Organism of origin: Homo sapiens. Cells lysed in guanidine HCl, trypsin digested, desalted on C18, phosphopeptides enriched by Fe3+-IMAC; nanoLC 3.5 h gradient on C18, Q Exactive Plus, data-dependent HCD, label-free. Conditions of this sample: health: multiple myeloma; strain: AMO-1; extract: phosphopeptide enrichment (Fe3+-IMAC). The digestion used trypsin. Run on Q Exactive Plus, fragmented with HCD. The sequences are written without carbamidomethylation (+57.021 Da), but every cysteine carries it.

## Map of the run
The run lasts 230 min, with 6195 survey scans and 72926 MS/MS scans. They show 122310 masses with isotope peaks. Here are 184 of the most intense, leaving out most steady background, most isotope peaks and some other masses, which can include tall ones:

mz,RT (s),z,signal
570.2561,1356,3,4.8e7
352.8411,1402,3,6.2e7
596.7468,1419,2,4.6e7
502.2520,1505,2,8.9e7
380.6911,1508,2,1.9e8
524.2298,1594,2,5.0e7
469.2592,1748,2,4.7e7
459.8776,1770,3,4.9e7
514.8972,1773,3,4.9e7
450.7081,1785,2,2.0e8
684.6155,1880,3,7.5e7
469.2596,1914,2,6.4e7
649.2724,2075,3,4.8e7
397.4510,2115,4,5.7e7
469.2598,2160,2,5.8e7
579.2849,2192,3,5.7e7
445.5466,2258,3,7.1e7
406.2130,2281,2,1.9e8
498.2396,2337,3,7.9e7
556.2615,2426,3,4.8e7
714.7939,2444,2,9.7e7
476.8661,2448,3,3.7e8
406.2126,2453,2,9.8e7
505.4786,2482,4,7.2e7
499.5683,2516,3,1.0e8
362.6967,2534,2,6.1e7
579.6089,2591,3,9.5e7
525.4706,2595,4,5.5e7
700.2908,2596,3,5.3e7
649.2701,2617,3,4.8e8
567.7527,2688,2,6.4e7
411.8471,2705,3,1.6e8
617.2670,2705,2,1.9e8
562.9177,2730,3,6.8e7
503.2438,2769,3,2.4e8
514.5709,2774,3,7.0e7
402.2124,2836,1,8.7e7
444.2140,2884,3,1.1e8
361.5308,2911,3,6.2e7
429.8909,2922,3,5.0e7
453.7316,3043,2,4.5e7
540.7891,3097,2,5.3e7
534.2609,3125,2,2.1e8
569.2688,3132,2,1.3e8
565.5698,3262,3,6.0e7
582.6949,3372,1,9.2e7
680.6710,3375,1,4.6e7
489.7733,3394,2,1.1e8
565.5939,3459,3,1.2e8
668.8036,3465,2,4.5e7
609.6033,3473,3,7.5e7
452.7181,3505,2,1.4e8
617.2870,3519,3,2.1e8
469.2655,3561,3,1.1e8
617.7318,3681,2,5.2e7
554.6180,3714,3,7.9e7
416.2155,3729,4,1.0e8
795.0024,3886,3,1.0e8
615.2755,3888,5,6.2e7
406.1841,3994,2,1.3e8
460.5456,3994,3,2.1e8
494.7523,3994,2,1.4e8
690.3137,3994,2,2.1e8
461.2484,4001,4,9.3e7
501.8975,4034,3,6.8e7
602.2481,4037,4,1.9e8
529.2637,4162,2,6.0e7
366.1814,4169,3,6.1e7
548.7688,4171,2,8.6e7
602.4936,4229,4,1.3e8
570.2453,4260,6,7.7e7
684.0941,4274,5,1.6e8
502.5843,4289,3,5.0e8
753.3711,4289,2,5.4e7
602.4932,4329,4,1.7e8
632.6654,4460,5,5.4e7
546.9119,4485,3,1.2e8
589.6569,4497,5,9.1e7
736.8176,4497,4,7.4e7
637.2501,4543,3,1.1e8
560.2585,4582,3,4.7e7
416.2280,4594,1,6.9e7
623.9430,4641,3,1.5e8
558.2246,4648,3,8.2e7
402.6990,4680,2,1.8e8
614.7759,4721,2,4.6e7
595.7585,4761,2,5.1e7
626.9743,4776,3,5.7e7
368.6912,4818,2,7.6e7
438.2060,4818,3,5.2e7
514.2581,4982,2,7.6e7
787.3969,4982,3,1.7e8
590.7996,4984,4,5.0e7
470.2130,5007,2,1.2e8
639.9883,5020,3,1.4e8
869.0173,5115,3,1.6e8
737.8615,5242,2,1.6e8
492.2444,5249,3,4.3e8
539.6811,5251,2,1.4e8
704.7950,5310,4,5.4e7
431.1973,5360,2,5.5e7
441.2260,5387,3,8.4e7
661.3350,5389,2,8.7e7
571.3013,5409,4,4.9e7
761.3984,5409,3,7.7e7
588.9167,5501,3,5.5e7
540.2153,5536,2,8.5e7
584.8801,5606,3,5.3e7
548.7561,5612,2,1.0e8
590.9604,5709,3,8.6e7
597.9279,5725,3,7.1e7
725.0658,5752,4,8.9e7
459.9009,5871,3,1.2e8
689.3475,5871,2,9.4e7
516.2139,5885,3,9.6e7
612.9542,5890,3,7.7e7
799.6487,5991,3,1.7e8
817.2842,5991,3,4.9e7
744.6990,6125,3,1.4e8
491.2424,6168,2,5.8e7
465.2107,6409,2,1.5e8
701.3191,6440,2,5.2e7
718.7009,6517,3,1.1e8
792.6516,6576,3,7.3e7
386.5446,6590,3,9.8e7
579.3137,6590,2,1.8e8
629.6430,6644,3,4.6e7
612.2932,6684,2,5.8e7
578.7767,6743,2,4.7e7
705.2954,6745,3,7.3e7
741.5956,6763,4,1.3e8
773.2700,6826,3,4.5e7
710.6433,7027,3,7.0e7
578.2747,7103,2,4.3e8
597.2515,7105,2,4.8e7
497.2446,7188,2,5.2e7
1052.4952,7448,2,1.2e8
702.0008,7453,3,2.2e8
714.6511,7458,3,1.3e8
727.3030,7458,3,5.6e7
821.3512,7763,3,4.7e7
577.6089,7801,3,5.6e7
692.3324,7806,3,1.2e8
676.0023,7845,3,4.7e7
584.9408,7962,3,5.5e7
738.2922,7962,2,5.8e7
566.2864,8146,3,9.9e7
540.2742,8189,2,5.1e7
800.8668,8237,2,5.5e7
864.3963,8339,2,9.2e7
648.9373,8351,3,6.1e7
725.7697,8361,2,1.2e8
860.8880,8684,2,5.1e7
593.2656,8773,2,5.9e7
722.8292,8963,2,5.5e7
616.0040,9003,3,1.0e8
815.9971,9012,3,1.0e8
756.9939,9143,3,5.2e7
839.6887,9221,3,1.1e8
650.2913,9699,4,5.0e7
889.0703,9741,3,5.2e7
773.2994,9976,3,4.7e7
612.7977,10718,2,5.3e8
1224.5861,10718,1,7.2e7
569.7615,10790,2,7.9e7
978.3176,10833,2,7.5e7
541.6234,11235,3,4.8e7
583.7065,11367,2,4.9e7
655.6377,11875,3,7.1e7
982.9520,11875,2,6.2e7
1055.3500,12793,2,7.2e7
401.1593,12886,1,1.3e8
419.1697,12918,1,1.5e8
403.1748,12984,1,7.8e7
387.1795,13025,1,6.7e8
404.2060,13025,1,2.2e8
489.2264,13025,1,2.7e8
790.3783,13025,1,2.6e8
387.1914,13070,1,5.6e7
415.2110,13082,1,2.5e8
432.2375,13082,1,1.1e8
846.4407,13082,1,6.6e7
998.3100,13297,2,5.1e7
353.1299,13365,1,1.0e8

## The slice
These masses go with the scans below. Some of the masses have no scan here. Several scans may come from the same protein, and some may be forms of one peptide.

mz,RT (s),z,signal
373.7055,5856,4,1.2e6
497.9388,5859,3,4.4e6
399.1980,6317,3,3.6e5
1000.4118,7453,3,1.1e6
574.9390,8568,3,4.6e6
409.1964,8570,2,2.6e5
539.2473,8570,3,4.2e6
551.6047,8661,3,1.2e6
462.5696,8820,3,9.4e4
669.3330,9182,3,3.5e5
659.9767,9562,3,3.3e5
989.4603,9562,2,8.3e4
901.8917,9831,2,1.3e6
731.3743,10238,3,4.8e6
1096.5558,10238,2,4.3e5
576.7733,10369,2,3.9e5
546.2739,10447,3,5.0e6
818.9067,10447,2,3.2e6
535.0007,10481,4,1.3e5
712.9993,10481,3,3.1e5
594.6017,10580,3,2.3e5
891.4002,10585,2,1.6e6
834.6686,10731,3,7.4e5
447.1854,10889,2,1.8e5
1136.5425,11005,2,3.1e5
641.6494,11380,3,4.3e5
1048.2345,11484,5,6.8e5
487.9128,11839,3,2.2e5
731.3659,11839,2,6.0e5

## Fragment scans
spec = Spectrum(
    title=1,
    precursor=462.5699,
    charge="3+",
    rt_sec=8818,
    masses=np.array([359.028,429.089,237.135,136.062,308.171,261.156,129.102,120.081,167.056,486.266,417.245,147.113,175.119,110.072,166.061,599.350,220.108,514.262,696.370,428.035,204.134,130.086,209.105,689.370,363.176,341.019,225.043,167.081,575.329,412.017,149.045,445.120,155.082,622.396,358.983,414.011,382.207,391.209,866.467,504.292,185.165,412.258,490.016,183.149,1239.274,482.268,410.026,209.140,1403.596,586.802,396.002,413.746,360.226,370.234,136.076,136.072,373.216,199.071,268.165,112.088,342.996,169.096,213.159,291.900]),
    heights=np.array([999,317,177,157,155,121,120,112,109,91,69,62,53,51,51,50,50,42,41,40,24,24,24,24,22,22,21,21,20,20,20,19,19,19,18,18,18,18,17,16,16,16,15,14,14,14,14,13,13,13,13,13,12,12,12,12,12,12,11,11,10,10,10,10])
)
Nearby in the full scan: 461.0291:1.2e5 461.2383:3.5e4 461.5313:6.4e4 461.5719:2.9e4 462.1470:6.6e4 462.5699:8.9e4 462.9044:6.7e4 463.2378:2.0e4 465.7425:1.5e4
Assignment: VHAPGLNLS[Phospho]GVGGK (prob. 99%)
From: Neuroblast differentiation-associated protein AHNAK (AHNAK, Q09666)
Peak assignments:
* 110.072 = imm. H
* 129.102 = y(1)-H2O
* 130.086 = y(1)-NH3
* 147.113 = y(1)
* 204.134 = y(2)
* 209.140 = a(2)
* 237.135 = b(2)
* 261.156 = y(3)
* 268.165 = internal PGL
* 308.171 = b(3)
* 360.226 = y(4)
* 363.176 = internal HAPG
* 382.207 = internal PGLN
* 413.746 = y(9)-H3PO4++
* 417.245 = y(5)
* 486.266 = y(6)-H3PO4
* 575.329 = b(6)
* 599.350 = y(7)-H3PO4
* 689.370 = b(7)

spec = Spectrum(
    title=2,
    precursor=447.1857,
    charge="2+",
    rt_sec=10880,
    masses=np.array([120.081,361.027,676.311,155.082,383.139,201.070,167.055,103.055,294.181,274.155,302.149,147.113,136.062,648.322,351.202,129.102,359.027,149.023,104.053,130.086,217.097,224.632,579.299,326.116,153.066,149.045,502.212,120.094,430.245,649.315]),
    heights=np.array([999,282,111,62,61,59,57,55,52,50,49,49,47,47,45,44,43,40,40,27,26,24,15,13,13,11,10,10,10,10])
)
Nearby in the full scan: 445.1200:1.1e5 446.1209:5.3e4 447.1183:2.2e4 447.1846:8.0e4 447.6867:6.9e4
Assignment: FS[Phospho]MPGFK (prob. 99%)
From: Neuroblast differentiation-associated protein AHNAK (AHNAK, Q09666)
Peak assignments:
* 104.053 = imm. M
* 120.081 = imm. F
* 129.102 = y(1)-H2O
* 130.086 = y(1)-NH3
* 147.113 = y(1)
* 155.082 = internal PG
* 217.097 = b(2)-H3PO4
* 224.632 = y(4)++
* 294.181 = y(2)
* 302.149 = internal PGF
* 351.202 = y(3)
* 430.245 = y(4)-H2O
* 502.212 = b(5)-H3PO4
* 579.299 = y(5)
* 648.322 = y(6)-H3PO4

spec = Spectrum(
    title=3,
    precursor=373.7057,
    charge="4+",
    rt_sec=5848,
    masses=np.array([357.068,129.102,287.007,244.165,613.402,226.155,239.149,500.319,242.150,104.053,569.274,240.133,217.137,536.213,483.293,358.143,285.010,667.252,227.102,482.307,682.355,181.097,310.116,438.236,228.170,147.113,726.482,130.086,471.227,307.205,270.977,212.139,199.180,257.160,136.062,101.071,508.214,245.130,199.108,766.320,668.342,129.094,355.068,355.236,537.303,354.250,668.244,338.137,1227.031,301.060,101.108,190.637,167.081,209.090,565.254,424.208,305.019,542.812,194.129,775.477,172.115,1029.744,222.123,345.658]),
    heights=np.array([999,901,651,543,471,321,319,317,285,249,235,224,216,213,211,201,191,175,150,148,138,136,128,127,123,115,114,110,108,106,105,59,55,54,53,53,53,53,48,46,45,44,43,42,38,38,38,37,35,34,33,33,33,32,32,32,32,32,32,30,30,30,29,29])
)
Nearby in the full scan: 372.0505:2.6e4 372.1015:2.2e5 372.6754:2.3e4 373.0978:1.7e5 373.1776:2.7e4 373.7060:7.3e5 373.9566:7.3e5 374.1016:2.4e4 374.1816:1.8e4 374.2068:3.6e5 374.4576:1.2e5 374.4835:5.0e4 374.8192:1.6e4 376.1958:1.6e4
Assignment: VKT[Phospho]PEMIIQKPK (prob. 99%)
From: Neuroblast differentiation-associated protein AHNAK (AHNAK, Q09666)
Peak assignments:
* 101.071 = imm. Q
* 101.108 = imm. K
* 104.053 = imm. M
* 129.102 = y(1)-H2O
* 130.086 = y(1)-NH3
* 147.113 = y(1)
* 226.155 = y(2)-H2O
* 228.170 = b(2)
* 242.150 = y(4)-NH3++
* 244.165 = y(2)
* 307.205 = y(5)++
* 354.250 = y(3)-H2O
* 355.236 = y(3)-NH3
* 358.143 = internal PEM
* 471.227 = internal PEMI
* 482.307 = y(4)-H2O
* 483.293 = y(4)-NH3
* 500.319 = y(4)
* 536.213 = internal KT[Phospho]PE
* 537.303 = b(5)-H3PO4
* 613.402 = y(5)
* 668.342 = b(6)-H3PO4
* 726.482 = y(6)
* 766.320 = b(6)

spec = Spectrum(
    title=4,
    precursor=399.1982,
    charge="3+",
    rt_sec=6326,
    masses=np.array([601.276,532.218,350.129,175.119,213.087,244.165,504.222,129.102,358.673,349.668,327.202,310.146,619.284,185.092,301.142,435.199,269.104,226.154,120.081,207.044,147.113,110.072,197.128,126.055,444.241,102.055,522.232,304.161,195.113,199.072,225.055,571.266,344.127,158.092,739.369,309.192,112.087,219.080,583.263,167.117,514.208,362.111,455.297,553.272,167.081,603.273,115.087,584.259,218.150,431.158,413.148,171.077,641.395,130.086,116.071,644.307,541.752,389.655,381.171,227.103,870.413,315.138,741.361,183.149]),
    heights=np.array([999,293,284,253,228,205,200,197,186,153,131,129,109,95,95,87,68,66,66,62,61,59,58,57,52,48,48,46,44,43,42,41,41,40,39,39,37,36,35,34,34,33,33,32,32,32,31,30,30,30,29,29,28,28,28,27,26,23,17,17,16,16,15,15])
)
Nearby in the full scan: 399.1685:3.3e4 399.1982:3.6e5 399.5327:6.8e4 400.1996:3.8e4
Assignment: LPDMSVKT[Phospho]PK (prob. 90%)
From: Neuroblast differentiation-associated protein AHNAK (AHNAK, Q09666)
Peak assignments:
* 129.102 = y(1)-H2O
* 130.086 = y(1)-NH3
* 147.113 = y(1)
* 183.149 = a(2)
* 226.154 = y(2)-H2O
* 244.165 = y(2)
* 327.202 = y(3)-H3PO4
* 444.241 = y(8)-H3PO4++
* 455.297 = y(4)-H3PO4
* 541.752 = y(9)++
* 553.272 = y(4)
* 641.395 = y(6)-H3PO4
* 739.369 = y(6)
* 870.413 = y(7)

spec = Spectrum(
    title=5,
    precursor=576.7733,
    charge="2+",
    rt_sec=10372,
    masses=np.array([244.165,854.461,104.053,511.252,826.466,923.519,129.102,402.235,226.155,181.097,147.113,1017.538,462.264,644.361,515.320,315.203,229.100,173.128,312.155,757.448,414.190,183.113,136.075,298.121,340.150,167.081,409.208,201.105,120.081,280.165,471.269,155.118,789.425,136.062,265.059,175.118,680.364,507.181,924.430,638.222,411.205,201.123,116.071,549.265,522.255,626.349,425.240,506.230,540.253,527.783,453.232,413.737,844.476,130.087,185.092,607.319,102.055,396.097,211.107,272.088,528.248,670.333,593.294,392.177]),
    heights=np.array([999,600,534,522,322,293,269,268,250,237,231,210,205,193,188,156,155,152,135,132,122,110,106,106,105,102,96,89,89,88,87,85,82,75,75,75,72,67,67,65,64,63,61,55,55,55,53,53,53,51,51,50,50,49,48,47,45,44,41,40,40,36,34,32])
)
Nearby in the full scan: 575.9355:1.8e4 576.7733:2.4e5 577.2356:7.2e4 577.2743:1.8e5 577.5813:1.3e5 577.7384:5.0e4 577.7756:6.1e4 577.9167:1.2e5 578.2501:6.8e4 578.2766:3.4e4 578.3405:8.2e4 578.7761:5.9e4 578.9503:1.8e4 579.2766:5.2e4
Assignment: MPS[Phospho]LEISAPK (prob. 99%)
From: Neuroblast differentiation-associated protein AHNAK (AHNAK, Q09666)
Peak assignments:
* 102.055 = imm. E
* 104.053 = imm. M
* 129.102 = y(1)-H2O
* 130.087 = y(1)-NH3
* 147.113 = y(1)
* 173.128 = internal IS-CO
* 183.113 = internal IS-H2O
* 201.105 = a(2)
* 201.123 = internal IS
* 226.155 = y(2)-H2O
* 229.100 = b(2)
* 244.165 = y(2)
* 265.059 = internal PS[Phospho]
* 298.121 = b(3)-H3PO4
* 315.203 = y(3)
* 396.097 = b(3)
* 402.235 = y(4)
* 411.205 = b(4)-H3PO4
* 413.737 = y(8)-H3PO4++
* 462.264 = y(9)-H3PO4++
* 507.181 = internal PS[Phospho]LE
* 511.252 = y(9)++
* 515.320 = y(5)
* 527.783 = precursor-H3PO4++
* 540.253 = b(5)-H3PO4
* 626.349 = y(6)-H2O
* 638.222 = b(5)
* 644.361 = y(6)
* 757.448 = y(7)
* 826.466 = y(8)-H3PO4
* 923.519 = y(9)-H3PO4

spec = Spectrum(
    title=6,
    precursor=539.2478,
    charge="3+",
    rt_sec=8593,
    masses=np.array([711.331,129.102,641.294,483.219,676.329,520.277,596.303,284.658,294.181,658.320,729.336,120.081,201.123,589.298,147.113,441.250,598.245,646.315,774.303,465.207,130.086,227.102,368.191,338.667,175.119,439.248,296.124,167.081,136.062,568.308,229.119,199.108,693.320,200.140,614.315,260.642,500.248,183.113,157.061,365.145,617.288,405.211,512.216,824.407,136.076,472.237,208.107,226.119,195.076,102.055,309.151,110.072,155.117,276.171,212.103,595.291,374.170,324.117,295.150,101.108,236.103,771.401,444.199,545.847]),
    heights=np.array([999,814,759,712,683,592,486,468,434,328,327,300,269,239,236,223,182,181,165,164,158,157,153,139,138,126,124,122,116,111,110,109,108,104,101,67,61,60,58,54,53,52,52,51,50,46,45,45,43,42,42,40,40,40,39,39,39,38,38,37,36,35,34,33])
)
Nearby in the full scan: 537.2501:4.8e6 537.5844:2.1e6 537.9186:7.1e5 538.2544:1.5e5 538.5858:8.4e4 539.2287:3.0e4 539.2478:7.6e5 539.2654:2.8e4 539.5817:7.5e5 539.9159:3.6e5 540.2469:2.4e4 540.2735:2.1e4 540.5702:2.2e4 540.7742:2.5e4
Assignment: EGAKDIDISS[Phospho]PEFK (prob. 95%)
From: Neuroblast differentiation-associated protein AHNAK (AHNAK, Q09666)
Peak assignments:
* 101.108 = imm. K
* 102.055 = a(1)
* 120.081 = imm. F
* 129.102 = y(1)-H2O
* 130.086 = y(1)-NH3
* 147.113 = y(1)
* 183.113 = internal IS-H2O
* 199.108 = internal PE-CO
* 200.140 = internal AK
* 201.123 = internal IS
* 227.102 = internal PE
* 229.119 = internal DI
* 260.642 = y(4)++
* 276.171 = y(2)-H2O
* 294.181 = y(2)
* 295.150 = y(5)-H3PO4++
* 338.667 = y(6)-H3PO4++
* 368.191 = b(4)-H2O
* 374.170 = internal PEF
* 405.211 = y(3)-H2O
* 444.199 = y(7)++
* 472.237 = internal KDID
* 483.219 = b(5)-H2O
* 520.277 = y(4)
* 589.298 = y(5)-H3PO4
* 596.303 = b(6)-H2O
* 614.315 = b(6)
* 676.329 = y(6)-H3PO4
* 711.331 = b(7)-H2O
* 729.336 = b(7)
* 774.303 = y(6)
* 824.407 = b(8)-H2O

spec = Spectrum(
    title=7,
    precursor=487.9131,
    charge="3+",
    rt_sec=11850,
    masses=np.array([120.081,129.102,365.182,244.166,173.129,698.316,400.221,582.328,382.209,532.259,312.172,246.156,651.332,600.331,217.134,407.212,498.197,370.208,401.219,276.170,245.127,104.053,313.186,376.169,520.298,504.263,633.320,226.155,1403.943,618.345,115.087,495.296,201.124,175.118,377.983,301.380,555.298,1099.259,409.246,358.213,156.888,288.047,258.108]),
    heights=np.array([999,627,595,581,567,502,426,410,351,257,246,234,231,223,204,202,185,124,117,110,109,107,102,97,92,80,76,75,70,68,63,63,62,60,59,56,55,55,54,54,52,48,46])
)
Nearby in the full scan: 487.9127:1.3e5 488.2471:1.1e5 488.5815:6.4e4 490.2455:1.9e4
Assignment: FKMPFLSISS[Phospho]PK (prob. 95%)
From: Neuroblast differentiation-associated protein AHNAK (AHNAK, Q09666)
Peak assignments:
* 104.053 = imm. M
* 120.081 = imm. F
* 129.102 = y(1)-H2O
* 173.129 = internal LS-CO
* 201.124 = internal LS
* 217.134 = internal PF-CO
* 226.155 = y(2)-H2O
* 244.166 = y(2)
* 245.127 = internal PF
* 276.170 = b(2)
* 313.186 = y(3)-H3PO4
* 358.213 = internal PFL
* 376.169 = internal MPF
* 400.221 = y(4)-H3PO4
* 407.212 = b(3)
* 498.197 = y(4)
* 504.263 = b(4)
* 600.331 = y(6)-H3PO4
* 633.320 = b(5)-H2O
* 651.332 = b(5)
* 698.316 = y(6)

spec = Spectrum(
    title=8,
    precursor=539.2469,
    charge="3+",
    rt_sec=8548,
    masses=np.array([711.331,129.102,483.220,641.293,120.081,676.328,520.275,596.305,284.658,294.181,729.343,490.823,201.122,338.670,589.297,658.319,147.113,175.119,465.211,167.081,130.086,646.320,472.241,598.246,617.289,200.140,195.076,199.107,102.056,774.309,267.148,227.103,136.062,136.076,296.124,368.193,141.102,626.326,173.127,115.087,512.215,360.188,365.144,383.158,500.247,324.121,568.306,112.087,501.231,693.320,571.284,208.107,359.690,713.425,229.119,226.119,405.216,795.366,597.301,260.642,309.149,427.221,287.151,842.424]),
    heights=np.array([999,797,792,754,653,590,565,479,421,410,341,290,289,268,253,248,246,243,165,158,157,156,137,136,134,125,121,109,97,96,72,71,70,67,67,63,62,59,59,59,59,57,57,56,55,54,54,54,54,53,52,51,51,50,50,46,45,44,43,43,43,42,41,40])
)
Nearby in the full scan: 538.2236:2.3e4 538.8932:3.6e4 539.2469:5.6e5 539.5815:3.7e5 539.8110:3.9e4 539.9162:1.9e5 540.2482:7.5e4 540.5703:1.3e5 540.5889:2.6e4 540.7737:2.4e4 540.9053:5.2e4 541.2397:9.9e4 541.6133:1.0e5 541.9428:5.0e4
Same precursor as scan 6. The peaks in common include that scan's b(7), y(1), y(2), y(4), y(4)++ and y(6).
Assignment: EGAKDIDISS[Phospho]PEFK (prob. 95%); else EGAKDIDIS[Phospho]SPEFK (prob. 5%)
The peaks do not settle the modification site.
From: Neuroblast differentiation-associated protein AHNAK (AHNAK, Q09666)
Peak assignments for the leading candidate:
* 102.056 = a(1)
* 120.081 = imm. F
* 129.102 = y(1)-H2O
* 130.086 = y(1)-NH3
* 147.113 = y(1)
* 173.127 = internal IS-CO
* 199.107 = internal PE-CO
* 200.140 = internal AK
* 201.122 = internal IS
* 227.103 = internal PE
* 229.119 = internal DI
* 260.642 = y(4)++
* 294.181 = y(2)
* 338.670 = y(6)-H3PO4++
* 368.193 = b(4)-H2O
* 405.216 = y(3)-H2O
* 472.241 = internal KDID
* 483.220 = b(5)-H2O
* 501.231 = b(5)
* 520.275 = y(4)
* 589.297 = y(5)-H3PO4
* 596.305 = b(6)-H2O
* 676.328 = y(6)-H3PO4
* 711.331 = b(7)-H2O
* 729.343 = b(7)
* 774.309 = y(6)
* 842.424 = b(8)

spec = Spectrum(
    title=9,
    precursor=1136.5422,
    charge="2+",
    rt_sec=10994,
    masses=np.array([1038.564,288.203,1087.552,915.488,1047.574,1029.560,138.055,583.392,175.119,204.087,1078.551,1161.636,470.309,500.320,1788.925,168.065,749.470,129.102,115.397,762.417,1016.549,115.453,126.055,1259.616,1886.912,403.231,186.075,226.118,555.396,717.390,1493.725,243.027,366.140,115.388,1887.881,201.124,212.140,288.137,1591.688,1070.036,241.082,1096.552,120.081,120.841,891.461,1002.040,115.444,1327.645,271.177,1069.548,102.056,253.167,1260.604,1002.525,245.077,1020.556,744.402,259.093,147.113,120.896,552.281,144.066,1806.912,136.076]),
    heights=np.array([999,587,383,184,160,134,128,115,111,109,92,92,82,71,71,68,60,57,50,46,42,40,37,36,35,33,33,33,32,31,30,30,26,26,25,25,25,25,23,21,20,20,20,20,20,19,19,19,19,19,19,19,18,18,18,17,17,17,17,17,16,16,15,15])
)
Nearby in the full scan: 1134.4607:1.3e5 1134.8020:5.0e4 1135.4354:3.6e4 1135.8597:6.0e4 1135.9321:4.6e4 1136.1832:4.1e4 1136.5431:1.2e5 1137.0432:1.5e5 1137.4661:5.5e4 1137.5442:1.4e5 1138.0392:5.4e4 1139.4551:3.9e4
Assignment: TVIRLPS[Phospho]GSGAAS[Phospho]PTGSAVDIR (prob. 50%); else TVIRLPS[Phospho]GS[Phospho]GAASPTGSAVDIR (prob. 35%); else TVIRLPSGS[Phospho]GAAS[Phospho]PTGSAVDIR (prob. 5%)
The peaks do not settle the modification site.
From: Neuroblast differentiation-associated protein AHNAK (AHNAK, Q09666)
Peak assignments for the leading candidate:
* 175.119 = y(1)
* 201.124 = b(2)
* 271.177 = y(2)-NH3
* 288.203 = y(2)
* 403.231 = y(3)
* 470.309 = b(4)
* 555.396 = a(5)
* 583.392 = b(5)
* 717.390 = y(7)
* 749.470 = b(7)-H3PO4
* 915.488 = y(9)
* 1087.552 = precursor-H3PO4++
* 1259.616 = b(13)-H3PO4
* 1886.912 = b(20)-H3PO4

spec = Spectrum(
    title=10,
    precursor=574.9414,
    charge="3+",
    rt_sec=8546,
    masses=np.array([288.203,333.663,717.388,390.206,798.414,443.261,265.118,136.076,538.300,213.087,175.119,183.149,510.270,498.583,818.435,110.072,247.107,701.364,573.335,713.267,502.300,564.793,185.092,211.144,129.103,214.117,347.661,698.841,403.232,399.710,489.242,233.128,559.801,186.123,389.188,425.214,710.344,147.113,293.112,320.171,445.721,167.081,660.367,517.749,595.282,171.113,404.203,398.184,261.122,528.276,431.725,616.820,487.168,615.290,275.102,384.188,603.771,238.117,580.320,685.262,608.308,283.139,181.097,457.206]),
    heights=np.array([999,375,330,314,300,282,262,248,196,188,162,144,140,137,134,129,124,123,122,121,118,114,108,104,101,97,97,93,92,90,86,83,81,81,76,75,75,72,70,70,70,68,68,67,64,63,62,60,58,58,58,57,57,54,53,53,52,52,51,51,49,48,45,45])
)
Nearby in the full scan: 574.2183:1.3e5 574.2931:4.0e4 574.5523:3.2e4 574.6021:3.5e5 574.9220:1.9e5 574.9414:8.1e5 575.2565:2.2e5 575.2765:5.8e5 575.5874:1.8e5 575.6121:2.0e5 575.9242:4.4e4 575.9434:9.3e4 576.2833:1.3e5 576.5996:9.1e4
Assignment: LPSGSGAAS[Phospho]PTGSAVDIR (prob. 90%)
From: Neuroblast differentiation-associated protein AHNAK (AHNAK, Q09666)
Peak assignments:
* 175.119 = y(1)
* 183.149 = a(2)
* 211.144 = b(2)
* 288.203 = y(2)
* 403.232 = y(3)
* 457.206 = internal PSGSGA
* 502.300 = y(4)
* 528.276 = y(11)-H3PO4++
* 573.335 = y(5)
* 660.367 = y(6)
* 710.344 = b(9)-H3PO4
* 717.388 = y(7)
* 818.435 = y(8)

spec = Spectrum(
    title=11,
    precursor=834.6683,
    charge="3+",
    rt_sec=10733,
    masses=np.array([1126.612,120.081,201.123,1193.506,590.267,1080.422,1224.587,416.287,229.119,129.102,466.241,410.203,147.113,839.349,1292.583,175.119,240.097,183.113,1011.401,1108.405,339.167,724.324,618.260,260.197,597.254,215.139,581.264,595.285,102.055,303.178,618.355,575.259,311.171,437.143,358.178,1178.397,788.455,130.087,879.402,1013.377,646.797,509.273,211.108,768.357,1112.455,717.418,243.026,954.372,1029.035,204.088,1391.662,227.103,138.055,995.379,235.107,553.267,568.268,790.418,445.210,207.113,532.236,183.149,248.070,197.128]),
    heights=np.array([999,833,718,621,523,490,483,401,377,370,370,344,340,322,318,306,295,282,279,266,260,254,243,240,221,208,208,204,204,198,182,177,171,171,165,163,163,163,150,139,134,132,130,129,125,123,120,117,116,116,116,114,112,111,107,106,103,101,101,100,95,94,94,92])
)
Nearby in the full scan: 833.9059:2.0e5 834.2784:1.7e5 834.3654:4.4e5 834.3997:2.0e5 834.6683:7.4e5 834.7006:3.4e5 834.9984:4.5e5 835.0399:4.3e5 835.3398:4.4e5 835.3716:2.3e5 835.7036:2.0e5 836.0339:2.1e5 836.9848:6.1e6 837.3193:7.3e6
Assignment: EVFSSCSSEVVLS[Phospho]GDDEEYQR (prob. 90%)
From: Neuroblast differentiation-associated protein AHNAK (AHNAK, Q09666)
Peak assignments:
* 102.055 = a(1)
* 120.081 = imm. F
* 175.119 = y(1)
* 201.123 = a(2)
* 207.113 = internal FS-CO
* 211.108 = b(2)-H2O
* 229.119 = b(2)
* 235.107 = internal FS
* 248.070 = internal SC
* 303.178 = y(2)
* 358.178 = b(3)-H2O
* 445.210 = b(4)-H2O
* 466.241 = y(3)
* 532.236 = b(5)-H2O
* 595.285 = y(4)
* 597.254 = y(10)-H3PO4++
* 646.797 = y(11)-H3PO4++
* 724.324 = y(5)
* 839.349 = y(6)
* 954.372 = y(7)
* 995.379 = b(9)-H2O
* 1011.401 = y(8)
* 1013.377 = b(9)
* 1080.422 = y(9)-H3PO4
* 1112.455 = b(10)
* 1178.397 = y(9)
* 1193.506 = b(11)-H2O
* 1292.583 = y(11)-H3PO4
* 1391.662 = y(12)-H3PO4

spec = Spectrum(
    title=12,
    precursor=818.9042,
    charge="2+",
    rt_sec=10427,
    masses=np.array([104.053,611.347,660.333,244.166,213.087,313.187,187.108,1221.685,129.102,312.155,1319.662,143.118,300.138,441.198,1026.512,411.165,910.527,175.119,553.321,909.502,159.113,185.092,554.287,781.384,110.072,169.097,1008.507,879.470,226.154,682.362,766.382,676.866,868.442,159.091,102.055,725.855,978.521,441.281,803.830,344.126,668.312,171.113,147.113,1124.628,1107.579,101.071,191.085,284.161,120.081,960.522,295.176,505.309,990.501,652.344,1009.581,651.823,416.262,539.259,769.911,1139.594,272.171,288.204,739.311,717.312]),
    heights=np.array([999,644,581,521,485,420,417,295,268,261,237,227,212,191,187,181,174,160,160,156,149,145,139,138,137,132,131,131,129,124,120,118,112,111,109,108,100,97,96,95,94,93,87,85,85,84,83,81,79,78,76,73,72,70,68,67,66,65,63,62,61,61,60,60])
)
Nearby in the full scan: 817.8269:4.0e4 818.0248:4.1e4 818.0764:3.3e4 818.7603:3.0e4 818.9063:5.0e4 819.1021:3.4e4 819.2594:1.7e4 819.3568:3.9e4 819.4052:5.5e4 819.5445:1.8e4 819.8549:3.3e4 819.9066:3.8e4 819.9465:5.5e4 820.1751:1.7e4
Assignment: VSMPDVELNLKS[Phospho]PK (prob. 99%)
From: Neuroblast differentiation-associated protein AHNAK (AHNAK, Q09666)
Peak assignments:
* 102.055 = imm. E
* 104.053 = imm. M
* 129.102 = y(1)-H2O
* 147.113 = y(1)
* 159.113 = a(2)
* 169.097 = b(2)-H2O
* 185.092 = internal PD-CO
* 187.108 = b(2)
* 213.087 = internal PD
* 226.154 = y(2)-H2O
* 244.166 = y(2)
* 300.138 = b(3)-H2O
* 312.155 = internal PDV
* 313.187 = y(3)-H3PO4
* 344.126 = internal MPD
* 411.165 = y(3)
* 441.198 = internal PDVE
* 441.281 = y(4)-H3PO4
* 505.309 = y(9)-H3PO4++
* 539.259 = y(4)
* 611.347 = y(11)-H3PO4++
* 651.823 = y(11)-NH3++
* 652.344 = y(5)
* 660.333 = y(11)++
* 676.866 = y(12)-H3PO4++
* 725.855 = y(12)++
* 766.382 = y(6)
* 769.911 = precursor-H3PO4++
* 879.470 = y(7)
* 910.527 = y(8)-H3PO4
* 990.501 = y(8)-H2O
* 1008.507 = y(8)
* 1107.579 = y(9)
* 1124.628 = y(10)-H3PO4
* 1221.685 = y(11)-H3PO4
* 1319.662 = y(11)

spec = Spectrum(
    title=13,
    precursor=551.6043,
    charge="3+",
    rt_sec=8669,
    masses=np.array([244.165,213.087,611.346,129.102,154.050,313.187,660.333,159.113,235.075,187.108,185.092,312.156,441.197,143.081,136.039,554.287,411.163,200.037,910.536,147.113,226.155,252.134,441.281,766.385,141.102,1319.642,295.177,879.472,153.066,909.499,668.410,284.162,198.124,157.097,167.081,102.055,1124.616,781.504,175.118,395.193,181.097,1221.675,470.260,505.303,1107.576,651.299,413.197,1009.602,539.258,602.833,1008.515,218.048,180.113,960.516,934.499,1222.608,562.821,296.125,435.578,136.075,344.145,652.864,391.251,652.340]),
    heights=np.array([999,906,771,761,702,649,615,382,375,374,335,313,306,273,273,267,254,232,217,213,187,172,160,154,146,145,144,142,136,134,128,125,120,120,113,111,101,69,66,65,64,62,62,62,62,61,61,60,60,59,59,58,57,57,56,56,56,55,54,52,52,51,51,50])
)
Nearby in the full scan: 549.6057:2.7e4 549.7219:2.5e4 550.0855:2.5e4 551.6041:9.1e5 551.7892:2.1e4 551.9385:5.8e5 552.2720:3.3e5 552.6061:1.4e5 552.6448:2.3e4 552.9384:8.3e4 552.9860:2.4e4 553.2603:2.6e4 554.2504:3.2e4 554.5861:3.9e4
Against scan 12, the neutral mass is about 16.00 Da heavier. Shared peaks include that scan's y(3), y(4), y(5), y(6), y(7), y(8), y(9) and y(11)++.
Assignment: VSM[Oxidation]PDVELNLKS[Phospho]PK (prob. 99%)
From: Neuroblast differentiation-associated protein AHNAK (AHNAK, Q09666)
Peak assignments:
* 102.055 = imm. E
* 129.102 = y(1)-H2O
* 147.113 = y(1)
* 157.097 = y(3)-H3PO4++
* 159.113 = a(2)
* 185.092 = internal PD-CO
* 187.108 = b(2)
* 213.087 = internal PD
* 226.155 = y(2)-H2O
* 235.075 = internal SM[Oxidation]
* 244.165 = y(2)
* 312.156 = internal PDV
* 313.187 = y(3)-H3PO4
* 344.145 = internal DVE
* 391.251 = y(7)-H3PO4++
* 411.163 = y(3)
* 441.197 = internal PDVE
* 441.281 = y(4)-H3PO4
* 470.260 = internal ELNL
* 505.303 = y(9)-H3PO4++
* 539.258 = y(4)
* 562.821 = y(10)-H3PO4++
* 611.346 = y(11)-H3PO4++
* 652.340 = y(5)
* 660.333 = y(11)++
* 668.410 = y(6)-H3PO4
* 766.385 = y(6)
* 879.472 = y(7)
* 910.536 = y(8)-H3PO4
* 1008.515 = y(8)
* 1009.602 = y(9)-H3PO4
* 1107.576 = y(9)
* 1221.675 = y(11)-H3PO4
* 1222.608 = y(10)

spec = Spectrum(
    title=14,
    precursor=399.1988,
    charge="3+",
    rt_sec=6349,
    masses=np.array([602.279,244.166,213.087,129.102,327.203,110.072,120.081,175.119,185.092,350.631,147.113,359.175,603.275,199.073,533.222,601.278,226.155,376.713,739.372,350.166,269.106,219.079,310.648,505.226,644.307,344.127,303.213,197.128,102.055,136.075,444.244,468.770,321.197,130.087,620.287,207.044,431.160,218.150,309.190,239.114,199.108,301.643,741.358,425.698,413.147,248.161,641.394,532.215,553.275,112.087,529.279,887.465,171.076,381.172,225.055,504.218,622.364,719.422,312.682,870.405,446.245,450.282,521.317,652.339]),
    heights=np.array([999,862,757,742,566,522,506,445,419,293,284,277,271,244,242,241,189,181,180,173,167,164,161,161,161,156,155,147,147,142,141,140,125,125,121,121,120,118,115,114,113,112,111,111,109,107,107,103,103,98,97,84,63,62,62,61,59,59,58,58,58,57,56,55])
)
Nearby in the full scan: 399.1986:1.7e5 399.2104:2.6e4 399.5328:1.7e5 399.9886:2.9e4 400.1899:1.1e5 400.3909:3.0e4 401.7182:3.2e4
Same precursor as scan 4 and at about the same time. Recurring here: that scan's y(1), y(2), y(4), y(6) and y(7).
Assignment: LPDMSVKT[Phospho]PK (prob. 99%)
From: Neuroblast differentiation-associated protein AHNAK (AHNAK, Q09666)
Peak assignments:
* 129.102 = y(1)-H2O
* 130.087 = y(1)-NH3
* 147.113 = y(1)
* 226.155 = y(2)-H2O
* 244.166 = y(2)
* 321.197 = y(6)-H3PO4++
* 327.203 = y(3)-H3PO4
* 344.127 = internal PDM
* 431.160 = internal PDMS
* 444.244 = y(8)-H3PO4++
* 446.245 = internal MSVK
* 553.275 = y(4)
* 641.394 = y(6)-H3PO4
* 652.339 = y(5)
* 739.372 = y(6)
* 870.405 = y(7)
* 887.465 = y(8)-H3PO4

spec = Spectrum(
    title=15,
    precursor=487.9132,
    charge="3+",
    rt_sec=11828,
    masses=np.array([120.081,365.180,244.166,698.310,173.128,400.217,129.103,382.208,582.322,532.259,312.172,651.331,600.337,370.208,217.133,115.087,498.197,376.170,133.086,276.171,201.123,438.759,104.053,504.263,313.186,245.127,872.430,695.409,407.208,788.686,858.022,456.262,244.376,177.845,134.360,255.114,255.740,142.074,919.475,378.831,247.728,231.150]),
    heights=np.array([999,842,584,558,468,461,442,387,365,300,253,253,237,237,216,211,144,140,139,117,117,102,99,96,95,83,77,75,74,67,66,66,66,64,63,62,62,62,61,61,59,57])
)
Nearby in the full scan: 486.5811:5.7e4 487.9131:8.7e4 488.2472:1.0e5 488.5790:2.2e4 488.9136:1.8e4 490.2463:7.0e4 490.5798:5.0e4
The same precursor as scan 7 and at about the same time. Recurring here: that scan's b(2), b(3), b(4), b(5), y(2), y(4) and y(6).
Assignment: FKMPFLSISS[Phospho]PK (prob. 95%)
From: Neuroblast differentiation-associated protein AHNAK (AHNAK, Q09666)
Peak assignments:
* 104.053 = imm. M
* 120.081 = imm. F
* 129.103 = y(1)-H2O
* 173.128 = internal LS-CO
* 201.123 = internal LS
* 217.133 = internal PF-CO
* 244.166 = y(2)
* 245.127 = internal PF
* 276.171 = b(2)
* 313.186 = y(3)-H3PO4
* 376.170 = internal MPF
* 400.217 = y(4)-H3PO4
* 407.208 = b(3)
* 498.197 = y(4)
* 504.263 = b(4)
* 600.337 = y(6)-H3PO4
* 651.331 = b(5)
* 698.310 = y(6)

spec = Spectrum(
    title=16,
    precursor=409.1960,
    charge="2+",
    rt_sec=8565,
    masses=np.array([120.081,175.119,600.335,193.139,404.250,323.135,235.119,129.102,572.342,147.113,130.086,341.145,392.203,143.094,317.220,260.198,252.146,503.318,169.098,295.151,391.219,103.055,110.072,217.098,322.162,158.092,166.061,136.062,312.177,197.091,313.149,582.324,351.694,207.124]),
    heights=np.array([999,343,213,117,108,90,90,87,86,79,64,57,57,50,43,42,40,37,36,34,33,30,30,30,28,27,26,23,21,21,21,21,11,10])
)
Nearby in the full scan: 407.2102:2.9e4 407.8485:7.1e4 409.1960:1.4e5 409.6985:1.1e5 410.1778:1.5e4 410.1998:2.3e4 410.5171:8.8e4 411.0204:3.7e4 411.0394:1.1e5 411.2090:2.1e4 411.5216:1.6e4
Assignment: FS[Phospho]VSGLK (prob. 99%)
From: Neuroblast differentiation-associated protein AHNAK (AHNAK, Q09666) (or a close relative)
Peak assignments:
* 120.081 = imm. F
* 129.102 = y(1)-H2O
* 130.086 = y(1)-NH3
* 147.113 = y(1)
* 217.098 = b(2)-H3PO4
* 260.198 = y(2)
* 317.220 = y(3)
* 404.250 = y(4)
* 503.318 = y(5)
* 572.342 = y(6)-H3PO4

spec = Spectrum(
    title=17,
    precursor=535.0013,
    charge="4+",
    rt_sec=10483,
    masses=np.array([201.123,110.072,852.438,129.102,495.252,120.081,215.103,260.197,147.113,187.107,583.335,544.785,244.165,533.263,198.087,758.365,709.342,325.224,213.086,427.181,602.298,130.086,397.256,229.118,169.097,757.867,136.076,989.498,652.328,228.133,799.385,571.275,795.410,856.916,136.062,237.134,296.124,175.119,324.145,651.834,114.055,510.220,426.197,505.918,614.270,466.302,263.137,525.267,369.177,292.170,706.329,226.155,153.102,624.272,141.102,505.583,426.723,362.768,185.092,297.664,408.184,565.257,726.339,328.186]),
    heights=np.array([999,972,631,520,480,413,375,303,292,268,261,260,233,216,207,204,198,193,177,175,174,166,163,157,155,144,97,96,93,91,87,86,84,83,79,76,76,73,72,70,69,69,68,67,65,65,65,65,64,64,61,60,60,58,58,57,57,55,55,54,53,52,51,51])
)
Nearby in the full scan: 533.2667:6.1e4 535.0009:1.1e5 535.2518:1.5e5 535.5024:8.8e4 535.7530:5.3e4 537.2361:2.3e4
Assignment: VDINT[Phospho]PDVDVHGPDWHLK (prob. 99%)
From: Neuroblast differentiation-associated protein AHNAK (AHNAK, Q09666)
Peak assignments:
* 110.072 = imm. H
* 129.102 = y(1)-H2O
* 130.086 = y(1)-NH3
* 147.113 = y(1)
* 185.092 = internal PD-CO
* 187.107 = a(2)
* 201.123 = internal DI-CO
* 213.086 = internal PD
* 215.103 = b(2)
* 228.133 = internal IN
* 229.118 = internal DI
* 237.134 = internal VH
* 260.197 = y(2)
* 292.170 = y(4)++
* 324.145 = internal WH
* 328.186 = b(3)
* 397.256 = y(3)
* 426.723 = y(7)++
* 427.181 = internal PDVD
* 495.252 = y(8)++
* 505.583 = y(13)+++
* 505.918 = y(13)+++ isotope
* 525.267 = b(5)-H3PO4
* 544.785 = y(9)++
* 583.335 = y(4)
* 602.298 = y(10)++
* 651.834 = y(11)++
* 709.342 = y(12)++
* 757.867 = y(13)++
* 758.365 = y(13)++ isotope
* 795.410 = y(6)
* 799.385 = y(14)-H3PO4++
* 852.438 = y(7)
* 989.498 = y(8)

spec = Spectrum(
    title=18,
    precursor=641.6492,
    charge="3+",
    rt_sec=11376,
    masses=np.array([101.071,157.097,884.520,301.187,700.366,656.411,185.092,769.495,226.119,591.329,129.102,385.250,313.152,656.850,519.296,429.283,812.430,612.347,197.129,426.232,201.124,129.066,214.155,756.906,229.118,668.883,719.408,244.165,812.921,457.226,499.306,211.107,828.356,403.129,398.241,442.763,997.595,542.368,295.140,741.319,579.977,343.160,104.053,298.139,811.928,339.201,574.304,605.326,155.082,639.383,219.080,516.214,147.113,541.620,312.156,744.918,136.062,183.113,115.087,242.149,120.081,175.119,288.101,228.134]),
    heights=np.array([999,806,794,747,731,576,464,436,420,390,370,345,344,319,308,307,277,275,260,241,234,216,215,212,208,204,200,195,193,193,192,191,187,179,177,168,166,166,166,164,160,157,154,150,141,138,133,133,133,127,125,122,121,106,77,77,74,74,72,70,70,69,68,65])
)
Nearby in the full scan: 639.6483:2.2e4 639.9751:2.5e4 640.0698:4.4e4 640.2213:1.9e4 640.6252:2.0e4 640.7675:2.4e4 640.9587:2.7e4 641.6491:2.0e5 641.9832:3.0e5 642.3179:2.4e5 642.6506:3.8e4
Assignment: SPQISMS[Phospho]DIDLNLKGPK (prob. 99%)
From: Neuroblast differentiation-associated protein AHNAK (AHNAK, Q09666)
Peak assignments:
* 101.071 = imm. Q
* 104.053 = imm. M
* 129.102 = y(1)-H2O
* 147.113 = y(1)
* 155.082 = internal GP
* 157.097 = a(2)
* 183.113 = internal IS-H2O
* 185.092 = b(2)
* 201.124 = internal IS
* 214.155 = internal QI-CO
* 219.080 = internal SM
* 226.119 = internal PQ
* 228.134 = internal LN
* 229.118 = internal DI
* 242.149 = internal QI
* 244.165 = y(2)
* 295.140 = b(3)-H2O
* 301.187 = y(3)
* 313.152 = b(3)
* 339.201 = internal PQI
* 343.160 = internal DLN
* 385.250 = y(7)++
* 398.241 = a(4)
* 426.232 = b(4)
* 429.283 = y(4)
* 442.763 = y(8)++
* 457.226 = internal DIDL
* 499.306 = y(9)++
* 542.368 = y(5)
* 591.329 = y(11)-H3PO4++
* 639.383 = y(6)-NH3
* 656.411 = y(6)
* 656.850 = y(12)-H3PO4++
* 700.366 = y(13)-H3PO4++
* 756.906 = y(14)-H3PO4++
* 769.495 = y(7)
* 828.356 = b(8)-H3PO4
* 884.520 = y(8)
* 997.595 = y(9)

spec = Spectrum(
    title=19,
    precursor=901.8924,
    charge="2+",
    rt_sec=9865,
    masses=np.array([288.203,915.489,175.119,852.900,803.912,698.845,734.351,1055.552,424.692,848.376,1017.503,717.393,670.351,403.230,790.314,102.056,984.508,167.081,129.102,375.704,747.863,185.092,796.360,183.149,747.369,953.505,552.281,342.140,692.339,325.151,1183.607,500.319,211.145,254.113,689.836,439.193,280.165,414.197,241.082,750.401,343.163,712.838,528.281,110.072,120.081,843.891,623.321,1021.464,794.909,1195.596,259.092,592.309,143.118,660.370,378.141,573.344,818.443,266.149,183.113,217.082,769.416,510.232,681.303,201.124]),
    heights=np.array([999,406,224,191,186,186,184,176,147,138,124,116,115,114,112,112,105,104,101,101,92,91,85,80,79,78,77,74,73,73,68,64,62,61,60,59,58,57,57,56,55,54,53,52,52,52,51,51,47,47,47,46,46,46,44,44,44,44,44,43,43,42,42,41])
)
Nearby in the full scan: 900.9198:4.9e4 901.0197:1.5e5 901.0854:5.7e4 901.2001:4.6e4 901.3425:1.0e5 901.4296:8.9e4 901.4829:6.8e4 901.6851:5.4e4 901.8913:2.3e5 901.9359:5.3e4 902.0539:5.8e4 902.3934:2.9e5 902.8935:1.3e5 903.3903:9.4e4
Against scan 10, this peptide measures about 79.97 Da heavier. Shared peaks include that scan's b(2), y(1), y(2), y(3), y(5), y(6), y(7) and y(8).
Assignment: LPS[Phospho]GSGAAS[Phospho]PTGSAVDIR (prob. 80%); else LPSGS[Phospho]GAAS[Phospho]PTGSAVDIR (prob. 20%)
The peaks do not settle the modification site.
From: Neuroblast differentiation-associated protein AHNAK (AHNAK, Q09666)
Peak assignments for the leading candidate:
* 175.119 = y(1)
* 183.149 = a(2)
* 211.145 = b(2)
* 280.165 = b(3)-H3PO4
* 288.203 = y(2)
* 343.163 = internal PTGS
* 378.141 = b(3)
* 403.230 = y(3)
* 414.197 = internal PTGSA
* 528.281 = y(11)-H3PO4++
* 552.281 = b(7)-H3PO4
* 573.344 = y(5)
* 592.309 = y(13)-H3PO4++
* 623.321 = b(8)-H3PO4
* 660.370 = y(6)
* 717.393 = y(7)
* 790.314 = b(9)-H3PO4
* 796.360 = y(17)-H3PO4++
* 818.443 = y(8)
* 852.900 = precursor-H3PO4++
* 915.489 = y(9)
* 984.508 = y(10)-H3PO4
* 1055.552 = y(11)-H3PO4
* 1183.607 = y(13)-H3PO4

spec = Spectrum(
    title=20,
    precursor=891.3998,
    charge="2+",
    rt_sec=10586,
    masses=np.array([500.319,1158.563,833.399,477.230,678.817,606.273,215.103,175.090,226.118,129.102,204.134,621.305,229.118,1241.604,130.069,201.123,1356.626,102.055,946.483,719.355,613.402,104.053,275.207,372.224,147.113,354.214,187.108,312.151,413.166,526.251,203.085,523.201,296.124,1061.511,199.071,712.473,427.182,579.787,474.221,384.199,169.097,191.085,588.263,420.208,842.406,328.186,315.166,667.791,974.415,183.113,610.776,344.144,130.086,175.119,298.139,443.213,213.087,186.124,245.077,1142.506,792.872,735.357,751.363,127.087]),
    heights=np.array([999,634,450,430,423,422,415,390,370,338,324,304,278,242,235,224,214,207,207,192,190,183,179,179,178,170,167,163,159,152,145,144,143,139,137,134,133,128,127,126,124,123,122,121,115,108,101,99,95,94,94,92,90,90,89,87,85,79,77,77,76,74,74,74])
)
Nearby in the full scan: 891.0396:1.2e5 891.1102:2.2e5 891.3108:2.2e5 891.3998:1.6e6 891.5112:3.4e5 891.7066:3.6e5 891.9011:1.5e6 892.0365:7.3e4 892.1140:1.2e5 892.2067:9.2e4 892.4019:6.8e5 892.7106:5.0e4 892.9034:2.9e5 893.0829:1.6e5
Assignment: VDIDT[Phospho]PDINIEGSEGK (prob. 99%)
From: Neuroblast differentiation-associated protein AHNAK (AHNAK, Q09666)
Peak assignments:
* 102.055 = imm. E
* 129.102 = y(1)-H2O
* 130.086 = y(1)-NH3
* 147.113 = y(1)
* 186.124 = y(2)-H2O
* 187.108 = a(2)
* 201.123 = internal DI-CO
* 204.134 = y(2)
* 213.087 = internal PD
* 215.103 = b(2)
* 229.118 = internal DI
* 315.166 = y(3)-H2O
* 328.186 = b(3)
* 344.144 = internal DID
* 420.208 = y(4)
* 443.213 = b(4)
* 477.230 = y(5)
* 526.251 = b(5)-H3PO4
* 579.787 = y(11)++
* 588.263 = y(6)-H2O
* 606.273 = y(6)
* 621.305 = y(12)-H3PO4++
* 678.817 = y(13)-H3PO4++
* 719.355 = y(7)
* 735.357 = y(14)-H3PO4++
* 792.872 = y(15)-H3PO4++
* 833.399 = y(8)
* 842.406 = precursor-H3PO4++
* 946.483 = y(9)
* 1061.511 = y(10)
* 1158.563 = y(11)
* 1241.604 = y(12)-H3PO4
* 1356.626 = y(13)-H3PO4

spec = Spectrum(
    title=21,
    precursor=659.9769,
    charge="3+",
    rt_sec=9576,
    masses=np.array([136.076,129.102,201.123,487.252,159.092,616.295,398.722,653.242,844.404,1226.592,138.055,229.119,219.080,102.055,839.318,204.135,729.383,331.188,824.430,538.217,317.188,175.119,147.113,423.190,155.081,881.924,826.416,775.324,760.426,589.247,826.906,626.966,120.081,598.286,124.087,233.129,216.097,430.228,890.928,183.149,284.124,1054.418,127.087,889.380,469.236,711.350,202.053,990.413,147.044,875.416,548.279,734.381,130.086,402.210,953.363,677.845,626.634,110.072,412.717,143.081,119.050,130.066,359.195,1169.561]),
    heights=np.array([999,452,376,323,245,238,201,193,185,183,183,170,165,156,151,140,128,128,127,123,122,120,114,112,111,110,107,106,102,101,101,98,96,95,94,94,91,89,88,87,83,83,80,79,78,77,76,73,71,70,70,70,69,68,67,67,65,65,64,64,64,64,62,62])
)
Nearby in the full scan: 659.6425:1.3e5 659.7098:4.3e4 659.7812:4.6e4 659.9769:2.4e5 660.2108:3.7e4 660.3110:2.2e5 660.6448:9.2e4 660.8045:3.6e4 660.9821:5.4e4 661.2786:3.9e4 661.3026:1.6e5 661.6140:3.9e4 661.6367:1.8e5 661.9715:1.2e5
Assignment: VES[Phospho]DLKGPEVDIEGPEGK (prob. 99%)
From: Neuroblast differentiation-associated protein AHNAK (AHNAK, Q09666)
Peak assignments:
* 102.055 = imm. E
* 129.102 = y(1)-H2O
* 130.086 = y(1)-NH3
* 147.113 = y(1)
* 201.123 = a(2)
* 204.135 = y(2)
* 229.119 = b(2)
* 284.124 = internal GPE
* 430.228 = y(4)
* 469.236 = y(5)-H2O
* 487.252 = y(5)
* 598.286 = y(6)-H2O
* 616.295 = y(6)
* 677.845 = y(13)++
* 729.383 = y(7)
* 734.381 = y(14)++
* 826.416 = y(16)-H3PO4++
* 844.404 = y(8)
* 889.380 = b(8)-NH3
* 890.928 = y(17)-H3PO4++
* 1169.561 = y(11)
* 1226.592 = y(12)

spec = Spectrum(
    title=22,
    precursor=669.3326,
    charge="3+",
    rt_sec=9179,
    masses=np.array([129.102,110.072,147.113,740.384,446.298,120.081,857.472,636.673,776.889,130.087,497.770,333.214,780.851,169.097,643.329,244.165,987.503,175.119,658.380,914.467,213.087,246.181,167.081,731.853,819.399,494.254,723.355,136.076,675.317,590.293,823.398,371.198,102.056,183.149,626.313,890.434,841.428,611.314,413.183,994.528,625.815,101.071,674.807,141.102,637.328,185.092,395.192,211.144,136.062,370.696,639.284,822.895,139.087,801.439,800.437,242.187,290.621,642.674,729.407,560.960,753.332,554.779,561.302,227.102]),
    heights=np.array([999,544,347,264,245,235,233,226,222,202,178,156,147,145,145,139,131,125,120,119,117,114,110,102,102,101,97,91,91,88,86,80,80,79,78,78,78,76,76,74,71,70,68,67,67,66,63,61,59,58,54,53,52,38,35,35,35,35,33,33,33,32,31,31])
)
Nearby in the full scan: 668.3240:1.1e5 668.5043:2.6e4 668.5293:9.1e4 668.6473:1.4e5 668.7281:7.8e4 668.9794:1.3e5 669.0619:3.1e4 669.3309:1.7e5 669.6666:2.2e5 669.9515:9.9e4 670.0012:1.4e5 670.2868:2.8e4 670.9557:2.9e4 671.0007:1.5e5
Assignment: GGLKGS[Phospho]EVGFHGAAPDISVK (prob. 99%)
From: Neuroblast differentiation-associated protein AHNAK (AHNAK, Q09666)
Peak assignments:
* 102.056 = imm. E
* 110.072 = imm. H
* 120.081 = imm. F
* 129.102 = y(1)-H2O
* 130.087 = y(1)-NH3
* 141.102 = internal AP-CO
* 147.113 = y(1)
* 169.097 = internal AP
* 185.092 = internal PD-CO
* 213.087 = internal PD
* 242.187 = internal LK
* 246.181 = y(2)
* 333.214 = y(3)
* 446.298 = y(4)
* 497.770 = y(10)++
* 554.779 = b(12)-H3PO4++
* 590.293 = b(13)-H3PO4++
* 611.314 = b(7)-H3PO4
* 625.815 = b(14)-H3PO4++
* 626.313 = b(14)-H3PO4++ isotope
* 636.673 = precursor-H3PO4+++
* 639.284 = b(13)++
* 658.380 = y(6)
* 674.807 = b(14)++
* 729.407 = y(7)
* 731.853 = b(16)-H3PO4++
* 776.889 = y(16)-H3PO4++
* 780.851 = b(16)++
* 857.472 = y(9)
* 914.467 = b(10)-H3PO4
* 994.528 = y(10)

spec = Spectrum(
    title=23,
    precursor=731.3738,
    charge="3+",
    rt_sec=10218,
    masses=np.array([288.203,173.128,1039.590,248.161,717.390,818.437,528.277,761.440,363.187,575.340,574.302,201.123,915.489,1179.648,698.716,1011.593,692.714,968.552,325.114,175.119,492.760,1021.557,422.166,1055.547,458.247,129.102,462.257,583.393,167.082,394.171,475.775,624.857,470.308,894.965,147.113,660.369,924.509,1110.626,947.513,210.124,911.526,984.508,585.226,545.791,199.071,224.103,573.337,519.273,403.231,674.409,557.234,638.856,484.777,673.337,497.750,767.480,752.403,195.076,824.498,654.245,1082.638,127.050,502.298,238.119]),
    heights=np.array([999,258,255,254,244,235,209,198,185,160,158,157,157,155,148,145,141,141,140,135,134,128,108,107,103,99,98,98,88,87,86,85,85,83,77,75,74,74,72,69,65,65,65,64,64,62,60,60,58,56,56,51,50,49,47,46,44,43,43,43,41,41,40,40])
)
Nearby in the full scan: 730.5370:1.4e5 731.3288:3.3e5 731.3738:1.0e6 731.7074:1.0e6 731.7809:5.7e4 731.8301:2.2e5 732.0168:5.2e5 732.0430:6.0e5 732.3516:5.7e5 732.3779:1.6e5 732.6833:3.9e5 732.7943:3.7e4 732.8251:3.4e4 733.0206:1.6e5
Relative to scan 10, this peptide measures about 469.30 Da heavier. Recurring here: that scan's y(1), y(2), y(3), y(4), y(5), y(6), y(7) and y(8).
Assignment: TVIRLPSGSGAAS[Phospho]PTGSAVDIR (prob. 99%)
From: Neuroblast differentiation-associated protein AHNAK (AHNAK, Q09666)
Peak assignments:
* 173.128 = a(2)
* 175.119 = y(1)
* 201.123 = b(2)
* 288.203 = y(2)
* 403.231 = y(3)
* 458.247 = y(9)++
* 470.308 = b(4)
* 475.775 = b(10)-H2O++
* 484.777 = b(10)++
* 492.760 = y(10)-H3PO4++
* 502.298 = y(4)
* 528.277 = y(11)-H3PO4++
* 573.337 = y(5)
* 583.393 = b(5)
* 638.856 = b(14)-H3PO4++
* 660.369 = y(6)
* 698.716 = precursor-H3PO4+++
* 717.390 = y(7)
* 767.480 = b(7)
* 818.437 = y(8)
* 824.498 = b(8)
* 911.526 = b(9)
* 915.489 = y(9)
* 947.513 = y(20)-H3PO4++
* 968.552 = b(10)
* 984.508 = y(10)-H3PO4
* 1011.593 = a(11)
* 1039.590 = b(11)
* 1055.547 = y(11)-H3PO4
* 1082.638 = a(12)
* 1110.626 = b(12)
* 1179.648 = b(13)-H3PO4

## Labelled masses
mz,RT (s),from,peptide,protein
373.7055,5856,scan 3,VKT[Phospho]PEMIIQKPK,AHNAK
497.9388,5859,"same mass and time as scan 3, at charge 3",VKT[Phospho]PEMIIQKPK,AHNAK
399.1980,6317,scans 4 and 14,LPDMSVKT[Phospho]PK,AHNAK
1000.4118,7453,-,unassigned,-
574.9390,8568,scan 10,LPSGSGAAS[Phospho]PTGSAVDIR,AHNAK
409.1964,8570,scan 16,FS[Phospho]VSGLK,AHNAK (or a close relative)
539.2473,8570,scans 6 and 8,EGAKDIDISS[Phospho]PEFK,AHNAK
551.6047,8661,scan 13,VSM[Oxidation]PDVELNLKS[Phospho]PK,AHNAK
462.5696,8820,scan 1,VHAPGLNLS[Phospho]GVGGK,AHNAK
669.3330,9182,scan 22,GGLKGS[Phospho]EVGFHGAAPDISVK,AHNAK
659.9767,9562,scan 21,VES[Phospho]DLKGPEVDIEGPEGK,AHNAK
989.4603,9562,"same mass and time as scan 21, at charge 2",VES[Phospho]DLKGPEVDIEGPEGK,AHNAK
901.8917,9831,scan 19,LPS[Phospho]GSGAAS[Phospho]PTGSAVDIR (site uncertain),AHNAK
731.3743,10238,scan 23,TVIRLPSGSGAAS[Phospho]PTGSAVDIR,AHNAK
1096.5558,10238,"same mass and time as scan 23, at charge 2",TVIRLPSGSGAAS[Phospho]PTGSAVDIR,AHNAK
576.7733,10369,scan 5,MPS[Phospho]LEISAPK,AHNAK
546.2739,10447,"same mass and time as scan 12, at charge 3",VSMPDVELNLKS[Phospho]PK,AHNAK
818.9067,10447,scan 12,VSMPDVELNLKS[Phospho]PK,AHNAK
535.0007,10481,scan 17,VDINT[Phospho]PDVDVHGPDWHLK,AHNAK
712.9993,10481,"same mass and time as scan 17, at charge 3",VDINT[Phospho]PDVDVHGPDWHLK,AHNAK
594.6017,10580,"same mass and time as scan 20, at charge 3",VDIDT[Phospho]PDINIEGSEGK,AHNAK
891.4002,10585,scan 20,VDIDT[Phospho]PDINIEGSEGK,AHNAK
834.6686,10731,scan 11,EVFSSCSSEVVLS[Phospho]GDDEEYQR,AHNAK
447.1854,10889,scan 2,FS[Phospho]MPGFK,AHNAK
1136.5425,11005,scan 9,TVIRLPS[Phospho]GSGAAS[Phospho]PTGSAVDIR (site uncertain),AHNAK
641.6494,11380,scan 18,SPQISMS[Phospho]DIDLNLKGPK,AHNAK
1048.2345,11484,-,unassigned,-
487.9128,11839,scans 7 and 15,FKMPFLSISS[Phospho]PK,AHNAK
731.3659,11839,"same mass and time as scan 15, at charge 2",FKMPFLSISS[Phospho]PK,AHNAK

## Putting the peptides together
- Scans 1, 2, 3, 4, 5, 6, 7, 8, 9, 10, 11, 12, 13, 14, 15, 16, 17, 18, 19, 20, 21, 22 and 23: 17 peptides of Neuroblast differentiation-associated protein AHNAK (AHNAK, Q09666). These scans cover residues 103-123, 168-181, 204-225, 488-499, 687-696, 885-891, 3403-3428, 3482-3488, 3712-3727, 4484-4501, 4516-4532, 4762-4779, 4906-4915, 5324-5337 and 5525-5544 of its 5890 residues. 1 of the peptides could also come from a close relative.